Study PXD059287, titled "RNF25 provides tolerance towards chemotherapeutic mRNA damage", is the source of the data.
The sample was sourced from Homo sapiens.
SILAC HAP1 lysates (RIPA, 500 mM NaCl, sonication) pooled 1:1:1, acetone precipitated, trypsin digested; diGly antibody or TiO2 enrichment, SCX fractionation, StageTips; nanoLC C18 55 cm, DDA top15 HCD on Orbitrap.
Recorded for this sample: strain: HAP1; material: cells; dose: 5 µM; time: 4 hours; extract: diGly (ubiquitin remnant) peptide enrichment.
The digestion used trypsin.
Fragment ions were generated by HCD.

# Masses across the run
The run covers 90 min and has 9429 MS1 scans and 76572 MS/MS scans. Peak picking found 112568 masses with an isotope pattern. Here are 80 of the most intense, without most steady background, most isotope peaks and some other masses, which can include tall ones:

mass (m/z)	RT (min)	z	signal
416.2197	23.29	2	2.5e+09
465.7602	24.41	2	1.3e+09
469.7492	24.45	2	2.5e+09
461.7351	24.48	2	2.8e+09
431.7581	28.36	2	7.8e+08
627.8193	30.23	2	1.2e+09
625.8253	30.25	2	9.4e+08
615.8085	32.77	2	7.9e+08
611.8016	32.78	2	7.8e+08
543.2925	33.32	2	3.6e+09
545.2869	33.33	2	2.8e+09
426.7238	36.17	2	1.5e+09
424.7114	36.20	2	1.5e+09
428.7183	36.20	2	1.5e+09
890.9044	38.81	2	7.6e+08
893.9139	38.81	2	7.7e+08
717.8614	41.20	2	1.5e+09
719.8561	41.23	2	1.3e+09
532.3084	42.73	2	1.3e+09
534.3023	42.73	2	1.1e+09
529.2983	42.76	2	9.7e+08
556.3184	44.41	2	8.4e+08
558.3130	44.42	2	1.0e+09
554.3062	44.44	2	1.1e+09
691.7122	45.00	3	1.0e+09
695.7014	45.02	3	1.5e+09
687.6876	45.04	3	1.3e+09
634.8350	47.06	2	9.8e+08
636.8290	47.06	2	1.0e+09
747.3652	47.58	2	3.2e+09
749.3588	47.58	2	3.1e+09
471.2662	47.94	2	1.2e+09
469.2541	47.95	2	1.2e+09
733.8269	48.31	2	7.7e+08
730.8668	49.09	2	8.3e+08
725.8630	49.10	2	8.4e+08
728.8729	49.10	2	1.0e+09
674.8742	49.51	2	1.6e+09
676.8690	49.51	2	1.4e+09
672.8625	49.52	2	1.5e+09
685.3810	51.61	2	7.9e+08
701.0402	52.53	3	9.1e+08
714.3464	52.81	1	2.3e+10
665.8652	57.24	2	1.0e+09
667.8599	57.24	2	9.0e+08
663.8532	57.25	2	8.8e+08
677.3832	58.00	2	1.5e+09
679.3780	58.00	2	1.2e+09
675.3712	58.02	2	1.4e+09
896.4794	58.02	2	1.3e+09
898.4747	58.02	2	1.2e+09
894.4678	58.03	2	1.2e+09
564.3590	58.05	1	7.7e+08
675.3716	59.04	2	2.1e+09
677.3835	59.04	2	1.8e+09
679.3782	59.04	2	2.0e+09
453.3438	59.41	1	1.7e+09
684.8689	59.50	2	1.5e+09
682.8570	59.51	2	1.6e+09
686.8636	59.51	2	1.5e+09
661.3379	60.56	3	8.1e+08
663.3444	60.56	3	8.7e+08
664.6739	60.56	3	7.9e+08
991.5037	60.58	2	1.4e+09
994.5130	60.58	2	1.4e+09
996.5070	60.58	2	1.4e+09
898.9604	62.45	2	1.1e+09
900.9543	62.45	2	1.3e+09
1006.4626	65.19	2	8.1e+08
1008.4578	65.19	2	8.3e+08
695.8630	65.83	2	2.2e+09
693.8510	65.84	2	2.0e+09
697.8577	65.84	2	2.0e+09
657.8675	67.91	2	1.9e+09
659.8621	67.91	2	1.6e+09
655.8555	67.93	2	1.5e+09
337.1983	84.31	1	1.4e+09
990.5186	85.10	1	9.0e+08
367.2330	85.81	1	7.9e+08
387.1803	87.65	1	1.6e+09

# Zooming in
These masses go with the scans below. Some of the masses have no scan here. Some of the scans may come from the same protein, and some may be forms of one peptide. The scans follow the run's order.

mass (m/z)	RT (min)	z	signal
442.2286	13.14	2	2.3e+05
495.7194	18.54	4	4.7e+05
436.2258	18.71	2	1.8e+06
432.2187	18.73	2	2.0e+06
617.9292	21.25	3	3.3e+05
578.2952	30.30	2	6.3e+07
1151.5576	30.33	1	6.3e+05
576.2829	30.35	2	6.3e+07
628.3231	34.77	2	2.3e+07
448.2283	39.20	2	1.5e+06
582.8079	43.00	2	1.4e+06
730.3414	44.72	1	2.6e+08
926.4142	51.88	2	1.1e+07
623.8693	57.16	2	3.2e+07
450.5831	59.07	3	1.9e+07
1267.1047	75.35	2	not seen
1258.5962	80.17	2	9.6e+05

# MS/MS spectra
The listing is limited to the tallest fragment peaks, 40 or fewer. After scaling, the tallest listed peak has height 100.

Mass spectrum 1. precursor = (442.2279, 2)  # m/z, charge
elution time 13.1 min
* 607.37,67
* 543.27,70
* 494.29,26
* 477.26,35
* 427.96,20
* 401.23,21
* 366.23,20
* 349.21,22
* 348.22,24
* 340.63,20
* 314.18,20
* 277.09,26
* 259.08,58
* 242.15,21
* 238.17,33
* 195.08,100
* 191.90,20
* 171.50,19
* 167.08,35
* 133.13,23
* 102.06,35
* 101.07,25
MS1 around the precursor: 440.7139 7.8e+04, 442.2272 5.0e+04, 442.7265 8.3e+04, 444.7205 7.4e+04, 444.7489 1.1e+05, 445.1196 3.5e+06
Matched peaks: 238.17 = y2, 366.23 = y3, 494.29 = y4, 607.37 = y5, 277.09 = b2, 133.13 = y1-H2O, 348.22 = y3-H2O, 477.26 = y4-NH3, 259.08 = b2-H2O, 102.06 = a1, 242.15 = int. LQ, 101.07 = Q immonium
Proposed peptide: EM(+15.99)LQQSK(+4.03), confident
Protein: Heat shock protein HSP 90-beta (HSP90AB1, P08238) (or a close relative)

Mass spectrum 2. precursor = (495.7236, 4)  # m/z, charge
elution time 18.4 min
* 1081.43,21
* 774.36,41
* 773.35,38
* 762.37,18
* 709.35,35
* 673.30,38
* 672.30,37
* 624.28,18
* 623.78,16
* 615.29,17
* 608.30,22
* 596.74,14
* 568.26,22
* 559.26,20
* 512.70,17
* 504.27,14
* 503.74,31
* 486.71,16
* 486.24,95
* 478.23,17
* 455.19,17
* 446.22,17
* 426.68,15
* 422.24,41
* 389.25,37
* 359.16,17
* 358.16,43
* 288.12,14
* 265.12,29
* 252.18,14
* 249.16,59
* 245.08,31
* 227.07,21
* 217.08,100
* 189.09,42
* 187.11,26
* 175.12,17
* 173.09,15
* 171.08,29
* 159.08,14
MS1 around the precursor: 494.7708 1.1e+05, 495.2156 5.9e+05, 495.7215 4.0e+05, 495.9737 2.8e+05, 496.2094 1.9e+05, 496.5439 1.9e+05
Matched peaks: 389.25 = y2, 504.27 = y3, 446.22 = y7++, 503.74 = y8++, 568.26 = y9++, 358.16 = b3, 559.26 = y9-H2O++, 623.78 = y10-H2O++, 624.28 = y10-NH3++
Proposed peptide: IEDVGSDEEDDSGKDK(+114.04)K, likely / IEDVGSDEEDDSGKDKK(+114.04), unlikely
The site of the modification is ambiguous.
Protein: Heat shock protein HSP 90-beta (HSP90AB1, P08238) (or a close relative)

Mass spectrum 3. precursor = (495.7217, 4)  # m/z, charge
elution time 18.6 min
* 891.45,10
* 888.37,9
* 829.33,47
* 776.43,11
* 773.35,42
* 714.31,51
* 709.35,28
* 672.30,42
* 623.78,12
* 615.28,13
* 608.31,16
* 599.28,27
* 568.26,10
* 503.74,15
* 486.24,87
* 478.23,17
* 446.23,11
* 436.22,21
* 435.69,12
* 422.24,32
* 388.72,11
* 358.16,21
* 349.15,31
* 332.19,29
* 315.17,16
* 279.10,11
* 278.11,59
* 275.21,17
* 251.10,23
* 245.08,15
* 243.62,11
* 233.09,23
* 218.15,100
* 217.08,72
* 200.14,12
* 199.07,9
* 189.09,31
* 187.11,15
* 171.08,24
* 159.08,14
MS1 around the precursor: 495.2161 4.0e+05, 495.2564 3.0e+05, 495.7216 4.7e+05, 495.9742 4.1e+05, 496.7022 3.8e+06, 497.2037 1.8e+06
Matched peaks: 275.21 = y2, 776.43 = y6, 388.72 = y6++, 891.45 = y7, 446.23 = y7++, 503.74 = y8++, 568.26 = y9++, 358.16 = b3, 187.11 = y3-NH3++, 623.78 = y10-H2O++
Proposed peptide: IEDVGSDEEDDSGK(+114.04)DKK, probable / IEDVGSDEEDDSGKDK(+114.04)K, unlikely
The site of the modification is ambiguous.
Protein: Heat shock protein HSP 90-beta (HSP90AB1, P08238) (or a close relative)

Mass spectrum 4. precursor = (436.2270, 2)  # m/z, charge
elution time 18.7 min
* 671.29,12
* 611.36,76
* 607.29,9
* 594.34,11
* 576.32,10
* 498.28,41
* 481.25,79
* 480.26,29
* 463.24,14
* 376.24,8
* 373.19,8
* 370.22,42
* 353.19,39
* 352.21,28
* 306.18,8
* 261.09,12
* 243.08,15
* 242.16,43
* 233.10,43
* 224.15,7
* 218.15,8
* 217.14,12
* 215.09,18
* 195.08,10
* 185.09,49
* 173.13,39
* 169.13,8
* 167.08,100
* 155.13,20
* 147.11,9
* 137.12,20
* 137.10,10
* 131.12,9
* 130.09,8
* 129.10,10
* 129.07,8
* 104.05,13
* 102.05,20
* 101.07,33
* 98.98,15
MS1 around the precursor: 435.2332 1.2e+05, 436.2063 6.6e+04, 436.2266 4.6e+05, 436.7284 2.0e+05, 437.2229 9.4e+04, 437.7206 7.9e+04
Matched peaks: 155.13 = y1, 242.16 = y2, 370.22 = y3, 498.28 = y4, 611.36 = y5, 306.18 = y5++, 261.09 = b2, 137.12 = y1-H2O, 224.15 = y2-H2O, 352.21 = y3-H2O, 353.19 = y3-NH3, 480.26 = y4-H2O, 481.25 = y4-NH3, 594.34 = y5-NH3, 243.08 = b2-H2O, 102.05 = a1, 233.10 = a2, 373.19 = int. MLQ, 101.07 = Q immonium, 104.05 = M immonium
Proposed peptide: EMLQQSK(+8.01), confident
Protein: Heat shock protein HSP 90-beta (HSP90AB1, P08238) (or a close relative)

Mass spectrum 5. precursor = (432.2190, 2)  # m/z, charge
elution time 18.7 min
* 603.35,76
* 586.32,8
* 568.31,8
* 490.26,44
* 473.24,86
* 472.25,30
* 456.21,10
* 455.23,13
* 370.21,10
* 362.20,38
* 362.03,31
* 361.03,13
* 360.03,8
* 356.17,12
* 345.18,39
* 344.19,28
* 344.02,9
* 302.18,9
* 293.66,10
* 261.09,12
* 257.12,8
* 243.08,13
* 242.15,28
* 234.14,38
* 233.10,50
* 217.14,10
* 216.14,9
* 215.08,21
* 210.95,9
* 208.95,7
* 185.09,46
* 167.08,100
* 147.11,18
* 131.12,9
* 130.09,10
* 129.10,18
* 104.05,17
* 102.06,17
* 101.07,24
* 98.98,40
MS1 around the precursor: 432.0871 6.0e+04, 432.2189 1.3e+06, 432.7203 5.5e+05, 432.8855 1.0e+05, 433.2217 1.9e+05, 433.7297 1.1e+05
Against scan 4, the neutral mass is about 8.02 Da lighter. The peaks in common include that scan's b2. Moved by the same mass: that scan's y1 to 147.11, y2 to 234.14, y3 to 362.20, y4 to 490.26, y5 to 603.35.
Matched peaks: 147.11 = y1, 234.14 = y2, 362.20 = y3, 490.26 = y4, 603.35 = y5, 302.18 = y5++, 261.09 = b2, 129.10 = y1-H2O, 130.09 = y1-NH3, 216.14 = y2-H2O, 344.19 = y3-H2O, 345.18 = y3-NH3, 472.25 = y4-H2O, 473.24 = y4-NH3, 586.32 = y5-NH3, 293.66 = y5-NH3++, 243.08 = b2-H2O, 356.17 = b3-H2O, 102.06 = a1, 233.10 = a2, 242.15 = int. LQ, 257.12 = int. QQ, 370.21 = int. LQQ, 101.07 = Q immonium, 104.05 = M immonium
Proposed peptide: EMLQQSK, confident
Protein: Heat shock protein HSP 90-beta (HSP90AB1, P08238) (or a close relative)

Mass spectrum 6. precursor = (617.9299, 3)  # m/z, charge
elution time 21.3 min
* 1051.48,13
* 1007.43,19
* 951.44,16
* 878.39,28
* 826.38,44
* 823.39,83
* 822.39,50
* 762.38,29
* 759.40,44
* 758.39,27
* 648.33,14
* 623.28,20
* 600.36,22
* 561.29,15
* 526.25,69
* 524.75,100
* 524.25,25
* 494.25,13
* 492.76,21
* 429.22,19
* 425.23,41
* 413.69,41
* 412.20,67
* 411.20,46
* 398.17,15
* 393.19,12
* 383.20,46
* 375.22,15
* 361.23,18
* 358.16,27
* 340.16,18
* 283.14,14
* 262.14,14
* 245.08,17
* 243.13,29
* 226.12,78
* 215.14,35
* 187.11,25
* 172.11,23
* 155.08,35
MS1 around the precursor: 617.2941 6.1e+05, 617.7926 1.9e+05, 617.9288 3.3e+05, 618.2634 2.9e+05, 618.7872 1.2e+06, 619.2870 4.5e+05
Matched peaks: 262.14 = y2, 648.33 = y5, 878.39 = y7, 1007.43 = y8, 243.13 = b2, 358.16 = b3, 215.14 = a2
Proposed peptide: IEDVGSDEEDDSGK(+114.04)DK, probable
Protein: Heat shock protein HSP 90-beta (HSP90AB1, P08238) (or a close relative)

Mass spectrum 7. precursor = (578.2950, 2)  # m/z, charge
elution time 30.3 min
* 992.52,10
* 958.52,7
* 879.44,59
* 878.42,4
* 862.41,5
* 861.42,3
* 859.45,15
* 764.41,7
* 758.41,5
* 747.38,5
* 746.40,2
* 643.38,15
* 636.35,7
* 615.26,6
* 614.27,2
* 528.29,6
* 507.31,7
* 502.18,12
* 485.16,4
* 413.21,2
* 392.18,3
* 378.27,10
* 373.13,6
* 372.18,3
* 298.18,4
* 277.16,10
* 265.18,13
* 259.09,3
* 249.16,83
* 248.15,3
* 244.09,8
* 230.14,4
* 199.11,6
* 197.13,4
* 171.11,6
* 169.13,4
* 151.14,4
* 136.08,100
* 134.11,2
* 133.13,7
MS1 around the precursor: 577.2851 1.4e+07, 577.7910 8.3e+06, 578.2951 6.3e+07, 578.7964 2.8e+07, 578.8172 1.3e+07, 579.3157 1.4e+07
Matched peaks: 151.14 = y1, 265.18 = y2, 378.27 = y3, 507.31 = y4, 636.35 = y5, 764.41 = y6, 879.44 = y7, 992.52 = y8, 277.16 = b2, 392.18 = b3, 133.13 = y1-H2O, 134.11 = y1-NH3, 248.15 = y2-NH3, 746.40 = y6-H2O, 747.38 = y6-NH3, 861.42 = y7-H2O, 862.41 = y7-NH3, 249.16 = a2, 244.09 = int. DQ, 259.09 = int. EE, 372.18 = int. EEL, 373.13 = int. DQE, 502.18 = int. DQEE, 136.08 = Y immonium
Proposed peptide: YIDQEELNK(+4.03), confident
Protein: Heat shock protein HSP 90-beta (HSP90AB1, P08238) (or a close relative)

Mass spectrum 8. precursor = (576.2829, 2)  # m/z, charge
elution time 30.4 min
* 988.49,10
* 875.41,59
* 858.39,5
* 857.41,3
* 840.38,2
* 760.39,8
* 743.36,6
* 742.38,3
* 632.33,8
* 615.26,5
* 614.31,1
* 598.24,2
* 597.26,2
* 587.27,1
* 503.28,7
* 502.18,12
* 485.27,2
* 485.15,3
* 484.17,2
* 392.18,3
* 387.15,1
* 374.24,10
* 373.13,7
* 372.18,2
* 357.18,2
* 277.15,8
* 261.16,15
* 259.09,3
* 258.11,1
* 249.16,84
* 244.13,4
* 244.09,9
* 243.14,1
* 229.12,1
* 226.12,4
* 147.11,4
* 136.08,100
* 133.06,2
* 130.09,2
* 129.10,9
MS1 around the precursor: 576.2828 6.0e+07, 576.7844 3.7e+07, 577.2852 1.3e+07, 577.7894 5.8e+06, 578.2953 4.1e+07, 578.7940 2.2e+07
Compared with scan 7, the neutral mass is about 4.02 Da lighter. Shared peaks include that scan's b2 and b3. Shifted by that mass: scan 7's y1 to 147.11, y2 to 261.16, y3 to 374.24, y4 to 503.28, y5 to 632.33.
Matched peaks: 147.11 = y1, 261.16 = y2, 374.24 = y3, 503.28 = y4, 632.33 = y5, 760.39 = y6, 875.41 = y7, 988.49 = y8, 277.15 = b2, 392.18 = b3, 129.10 = y1-H2O, 130.09 = y1-NH3, 244.13 = y2-NH3, 485.27 = y4-H2O, 243.14 = y4-H2O++, 614.31 = y5-H2O, 742.38 = y6-H2O, 743.36 = y6-NH3, 372.18 = y6-NH3++, 857.41 = y7-H2O, 858.39 = y7-NH3, 249.16 = a2, 229.12 = int. ID, 244.09 = int. DQ, 258.11 = int. QE, 259.09 = int. EE, 357.18 = int. IDQ, 373.13 = int. DQE, 387.15 = int. QEE, 502.18 = int. DQEE, 136.08 = Y immonium
Proposed peptide: YIDQEELNK, confident
Protein: Heat shock protein HSP 90-beta (HSP90AB1, P08238) (or a close relative)

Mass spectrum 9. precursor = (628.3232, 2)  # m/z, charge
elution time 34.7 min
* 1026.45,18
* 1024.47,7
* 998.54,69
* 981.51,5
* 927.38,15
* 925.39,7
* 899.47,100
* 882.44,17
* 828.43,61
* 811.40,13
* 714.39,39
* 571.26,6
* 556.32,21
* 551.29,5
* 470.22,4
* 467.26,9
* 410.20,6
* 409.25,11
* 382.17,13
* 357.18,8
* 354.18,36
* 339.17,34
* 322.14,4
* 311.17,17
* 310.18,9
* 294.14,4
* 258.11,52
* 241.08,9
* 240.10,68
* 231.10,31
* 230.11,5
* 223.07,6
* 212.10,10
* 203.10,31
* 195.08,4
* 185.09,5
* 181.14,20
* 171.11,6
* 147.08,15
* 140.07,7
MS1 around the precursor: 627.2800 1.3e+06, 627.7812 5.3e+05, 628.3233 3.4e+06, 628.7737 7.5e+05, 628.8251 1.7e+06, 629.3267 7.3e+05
Matched peaks: 181.14 = y1, 310.18 = y2, 409.25 = y3, 556.32 = y4, 714.39 = y6, 828.43 = y7, 899.47 = y8, 998.54 = y9, 258.11 = b2, 357.18 = b3, 811.40 = y7-NH3, 882.44 = y8-NH3, 981.51 = y9-NH3, 240.10 = b2-H2O, 339.17 = b3-H2O, 410.20 = b4-H2O, 230.11 = a2, 171.11 = int. VA
Proposed peptide: EQVANSAFVER(+6.02), confident
Protein: Heat shock protein HSP 90-beta (HSP90AB1, P08238) (or a close relative)

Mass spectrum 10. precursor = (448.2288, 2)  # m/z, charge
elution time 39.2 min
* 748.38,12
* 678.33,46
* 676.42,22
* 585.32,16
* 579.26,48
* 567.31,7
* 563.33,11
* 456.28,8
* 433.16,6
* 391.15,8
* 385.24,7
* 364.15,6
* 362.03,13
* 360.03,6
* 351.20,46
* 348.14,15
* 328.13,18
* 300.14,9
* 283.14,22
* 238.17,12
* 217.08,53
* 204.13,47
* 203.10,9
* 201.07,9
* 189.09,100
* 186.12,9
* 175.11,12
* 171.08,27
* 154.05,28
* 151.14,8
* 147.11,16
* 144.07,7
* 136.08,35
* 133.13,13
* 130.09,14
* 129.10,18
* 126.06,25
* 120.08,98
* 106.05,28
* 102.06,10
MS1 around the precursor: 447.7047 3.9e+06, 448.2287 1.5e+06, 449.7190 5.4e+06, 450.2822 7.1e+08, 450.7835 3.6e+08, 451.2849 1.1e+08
Matched peaks: 151.14 = y1, 238.17 = y2, 385.24 = y3, 456.28 = y4, 585.32 = y5, 748.38 = y6, 133.13 = y1-H2O, 567.31 = y5-H2O, 283.14 = a2, 364.15 = int. YEA, 102.06 = E immonium, 120.08 = F immonium, 136.08 = Y immonium
Proposed peptide: FYEAFSK(+4.03), confident
Protein: Heat shock protein HSP 90-beta (HSP90AB1, P08238)

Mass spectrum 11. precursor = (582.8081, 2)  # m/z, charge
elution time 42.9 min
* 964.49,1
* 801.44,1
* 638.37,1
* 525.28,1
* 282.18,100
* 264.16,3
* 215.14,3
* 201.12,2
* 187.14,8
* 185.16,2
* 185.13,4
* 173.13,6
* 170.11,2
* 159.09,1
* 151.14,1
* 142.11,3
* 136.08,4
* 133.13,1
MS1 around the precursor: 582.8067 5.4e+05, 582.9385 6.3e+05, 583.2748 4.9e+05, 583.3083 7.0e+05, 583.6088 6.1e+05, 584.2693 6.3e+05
Matched peaks: 151.14 = y1, 525.28 = y5, 638.37 = y6, 801.44 = y7, 964.49 = y8, 201.12 = b2, 133.13 = y1-H2O, 173.13 = a2, 136.08 = Y immonium
Proposed peptide: SIYYITGESK(+4.03), probable
Protein: Heat shock protein HSP 90-beta (HSP90AB1, P08238) (or a close relative)

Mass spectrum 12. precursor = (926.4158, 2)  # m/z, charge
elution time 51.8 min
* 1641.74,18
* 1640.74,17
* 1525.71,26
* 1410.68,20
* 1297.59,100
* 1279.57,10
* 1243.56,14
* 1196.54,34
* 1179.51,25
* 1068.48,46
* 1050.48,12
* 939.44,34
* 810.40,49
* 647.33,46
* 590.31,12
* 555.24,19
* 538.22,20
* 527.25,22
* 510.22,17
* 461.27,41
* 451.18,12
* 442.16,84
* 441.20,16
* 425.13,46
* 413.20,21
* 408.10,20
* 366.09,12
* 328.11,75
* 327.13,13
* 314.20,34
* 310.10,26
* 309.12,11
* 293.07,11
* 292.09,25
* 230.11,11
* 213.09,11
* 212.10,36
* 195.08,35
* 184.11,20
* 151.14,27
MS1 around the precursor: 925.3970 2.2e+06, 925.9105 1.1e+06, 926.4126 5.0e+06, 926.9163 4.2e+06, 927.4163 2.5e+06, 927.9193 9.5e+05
Matched peaks: 151.14 = y1, 314.20 = y2, 461.27 = y3, 590.31 = y4, 647.33 = y5, 810.40 = y6, 939.44 = y7, 1068.48 = y8, 1196.54 = y9, 1297.59 = y10, 1410.68 = y11, 1525.71 = y12, 212.10 = b2, 327.13 = b3, 442.16 = b4, 555.24 = b5, 1050.48 = y8-H2O, 1179.51 = y9-NH3, 1279.57 = y10-H2O, 195.08 = b2-NH3, 309.12 = b3-H2O, 310.10 = b3-NH3, 425.13 = b4-NH3, 538.22 = b5-NH3, 184.11 = a2, 527.25 = a5, 213.09 = int. PD, 230.11 = int. TQ, 328.11 = int. PDD, 441.20 = int. PDDI
Proposed peptide: NPDDITQEEYGEFYK(+4.03), confident
Protein: Heat shock protein HSP 90-beta (HSP90AB1, P08238)

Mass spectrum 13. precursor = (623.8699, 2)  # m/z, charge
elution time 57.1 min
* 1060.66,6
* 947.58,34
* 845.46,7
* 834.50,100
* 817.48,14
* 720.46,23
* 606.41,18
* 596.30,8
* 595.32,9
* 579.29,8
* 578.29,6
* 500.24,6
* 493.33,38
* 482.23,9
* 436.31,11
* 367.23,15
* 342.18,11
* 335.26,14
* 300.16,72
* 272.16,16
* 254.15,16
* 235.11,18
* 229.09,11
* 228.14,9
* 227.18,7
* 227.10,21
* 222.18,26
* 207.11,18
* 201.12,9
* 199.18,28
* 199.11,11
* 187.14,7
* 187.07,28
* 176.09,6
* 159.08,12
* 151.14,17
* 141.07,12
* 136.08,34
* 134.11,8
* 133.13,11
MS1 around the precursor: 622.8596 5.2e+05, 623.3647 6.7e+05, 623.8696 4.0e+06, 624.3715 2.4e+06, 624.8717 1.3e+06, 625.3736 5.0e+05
Matched peaks: 151.14 = y1, 222.18 = y2, 335.26 = y3, 436.31 = y4, 493.33 = y5, 606.41 = y6, 720.46 = y7, 834.50 = y8, 947.58 = y9, 1060.66 = y10, 187.07 = b2, 300.16 = b3, 133.13 = y1-H2O, 134.11 = y1-NH3, 817.48 = y8-NH3, 159.08 = a2, 272.16 = a3, 199.18 = int. LI-CO, 227.18 = int. LI, 228.14 = int. IN, 229.09 = int. NN, 342.18 = int. INN
Proposed peptide: ADLINNLGTIAK(+4.03), confident
Protein: Heat shock protein HSP 90-beta (HSP90AB1, P08238) (or a close relative)

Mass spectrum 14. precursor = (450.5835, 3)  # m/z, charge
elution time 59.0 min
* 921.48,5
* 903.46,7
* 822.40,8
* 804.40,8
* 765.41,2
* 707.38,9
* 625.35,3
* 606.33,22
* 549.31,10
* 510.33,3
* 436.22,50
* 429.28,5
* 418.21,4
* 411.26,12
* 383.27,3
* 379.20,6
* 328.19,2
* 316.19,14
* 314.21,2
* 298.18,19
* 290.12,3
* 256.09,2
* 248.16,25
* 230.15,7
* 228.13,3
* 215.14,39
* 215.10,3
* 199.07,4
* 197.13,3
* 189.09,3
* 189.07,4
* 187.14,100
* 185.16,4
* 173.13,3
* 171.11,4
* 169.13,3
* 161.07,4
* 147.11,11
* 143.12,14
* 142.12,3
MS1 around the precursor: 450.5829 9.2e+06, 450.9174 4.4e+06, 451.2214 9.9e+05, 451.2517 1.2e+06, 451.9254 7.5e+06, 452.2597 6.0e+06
Matched peaks: 147.11 = y1, 248.16 = y2, 379.20 = y3, 436.22 = y4, 549.31 = y5, 606.33 = y6, 707.38 = y7, 822.40 = y8, 921.48 = y9, 215.14 = b2, 316.19 = b3, 230.15 = y2-H2O, 418.21 = y4-H2O, 804.40 = y8-H2O, 903.46 = y9-H2O, 197.13 = b2-H2O, 298.18 = b3-H2O, 411.26 = b4-H2O, 510.33 = b5-H2O, 625.35 = b6-H2O, 187.14 = a2, 143.12 = int. GI-CO, 161.07 = int. GM-CO, 171.11 = int. GI, 189.07 = int. GM, 215.10 = int. VD, 228.13 = int. GIG, 290.12 = int. GMT, 314.21 = int. TIV, 328.19 = int. IVD
Proposed peptide: TLTIVDTGIGMTK, possible / TLTLVDTGIGMTK, possible
The sequence fits with Ile and with Leu.
Protein: Heat shock protein HSP 90-beta (HSP90AB1, P08238) (or a close relative)

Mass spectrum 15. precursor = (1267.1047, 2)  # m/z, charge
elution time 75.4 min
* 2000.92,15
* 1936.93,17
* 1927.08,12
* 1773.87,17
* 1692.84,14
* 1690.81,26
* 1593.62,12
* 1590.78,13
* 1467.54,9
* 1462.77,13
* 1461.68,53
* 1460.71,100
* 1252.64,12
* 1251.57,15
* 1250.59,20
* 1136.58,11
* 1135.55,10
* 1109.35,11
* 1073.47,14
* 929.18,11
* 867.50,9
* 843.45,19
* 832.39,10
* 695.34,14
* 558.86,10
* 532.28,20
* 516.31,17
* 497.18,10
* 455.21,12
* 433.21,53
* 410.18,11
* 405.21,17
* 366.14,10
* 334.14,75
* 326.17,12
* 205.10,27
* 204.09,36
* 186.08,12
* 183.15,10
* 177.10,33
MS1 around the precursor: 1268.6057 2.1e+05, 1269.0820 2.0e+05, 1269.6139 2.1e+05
Matched peaks: 516.31 = y4, 843.45 = y6, 1135.55 = y8, 1250.59 = y9, 1460.71 = y11, 1690.81 = y13, 2000.92 = y15, 205.10 = b2, 334.14 = b3, 433.21 = b4, 532.28 = b5, 695.34 = b6, 177.10 = a2, 405.21 = a4, 326.17 = int. PID, 455.21 = int. EPID
Proposed peptide: GFEVVYM[+15.9949]TEPIDEYC[+125.0477]VQQLK picked at isotope +1, probable
Protein: Heat shock protein HSP 90-beta (HSP90AB1, P08238) (or a close relative)

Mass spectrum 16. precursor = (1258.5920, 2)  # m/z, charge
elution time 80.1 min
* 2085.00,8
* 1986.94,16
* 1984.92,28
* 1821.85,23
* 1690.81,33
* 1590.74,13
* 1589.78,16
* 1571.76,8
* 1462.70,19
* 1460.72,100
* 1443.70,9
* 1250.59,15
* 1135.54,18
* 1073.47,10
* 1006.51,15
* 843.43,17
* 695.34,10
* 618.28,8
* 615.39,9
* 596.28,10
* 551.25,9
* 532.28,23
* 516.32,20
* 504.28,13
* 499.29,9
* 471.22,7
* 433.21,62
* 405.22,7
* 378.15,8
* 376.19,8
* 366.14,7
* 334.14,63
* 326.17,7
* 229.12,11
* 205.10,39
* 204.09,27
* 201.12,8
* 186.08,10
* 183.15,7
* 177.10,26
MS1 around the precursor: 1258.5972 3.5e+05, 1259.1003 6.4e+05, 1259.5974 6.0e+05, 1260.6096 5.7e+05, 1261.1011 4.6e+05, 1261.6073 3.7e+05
Matched peaks: 516.32 = y4, 615.39 = y5, 843.43 = y6, 1006.51 = y7, 1135.54 = y8, 1250.59 = y9, 1460.72 = y11, 1589.78 = y12, 1690.81 = y13, 1821.85 = y14, 1984.92 = y15, 205.10 = b2, 334.14 = b3, 433.21 = b4, 532.28 = b5, 695.34 = b6, 499.29 = y4-NH3, 1443.70 = y11-NH3, 1571.76 = y12-H2O, 177.10 = a2, 405.22 = a4, 504.28 = a5, 201.12 = int. EV-CO, 229.12 = int. EV, 326.17 = int. PID, 376.19 = int. FEV, 618.28 = int. PIDEY
Proposed peptide: GFEVVYMTEPIDEYC[+125.0477]VQQLK, probable
Protein: Heat shock protein HSP 90-beta (HSP90AB1, P08238) (or a close relative)

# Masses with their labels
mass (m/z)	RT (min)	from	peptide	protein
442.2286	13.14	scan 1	EM(+15.99)LQQSK(+4.03)	HSP90AB1 (or a close relative)
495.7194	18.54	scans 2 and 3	IEDVGSDEEDDSGK(+114.04)DKK (site uncertain)	HSP90AB1 (or a close relative)
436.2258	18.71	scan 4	EMLQQSK(+8.01)	HSP90AB1 (or a close relative)
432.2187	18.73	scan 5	EMLQQSK	HSP90AB1 (or a close relative)
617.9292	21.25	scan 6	IEDVGSDEEDDSGK(+114.04)DK	HSP90AB1 (or a close relative)
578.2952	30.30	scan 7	YIDQEELNK(+4.03)	HSP90AB1 (or a close relative)
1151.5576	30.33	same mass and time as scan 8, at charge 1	YIDQEELNK	HSP90AB1 (or a close relative)
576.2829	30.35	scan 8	YIDQEELNK	HSP90AB1 (or a close relative)
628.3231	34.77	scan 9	EQVANSAFVER(+6.02)	HSP90AB1 (or a close relative)
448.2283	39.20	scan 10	FYEAFSK(+4.03)	HSP90AB1
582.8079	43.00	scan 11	SIYYITGESK(+4.03)	HSP90AB1 (or a close relative)
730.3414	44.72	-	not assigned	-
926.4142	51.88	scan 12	NPDDITQEEYGEFYK(+4.03)	HSP90AB1
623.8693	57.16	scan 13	ADLINNLGTIAK(+4.03)	HSP90AB1 (or a close relative)
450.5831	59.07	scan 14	TLTIVDTGIGMTK (I or L uncertain)	HSP90AB1 (or a close relative)
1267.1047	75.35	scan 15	GFEVVYM[+15.9949]TEPIDEYC[+125.0477]VQQLK picked at isotope +1	HSP90AB1 (or a close relative)
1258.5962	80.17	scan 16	GFEVVYMTEPIDEYC[+125.0477]VQQLK	HSP90AB1 (or a close relative)

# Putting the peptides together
- Scans 1, 2, 3, 4, 5, 6, 7, 8, 9, 10, 11, 12, 13, 14, 15 and 16: 11 peptides of Heat shock protein HSP 90-beta (HSP90AB1, P08238). These scans cover residues 83-107, 250-266, 276-284, 292-306, 393-399, 429-435, 482-502 and 507-526 of its 724 residues. 9 of the peptides could also come from a close relative.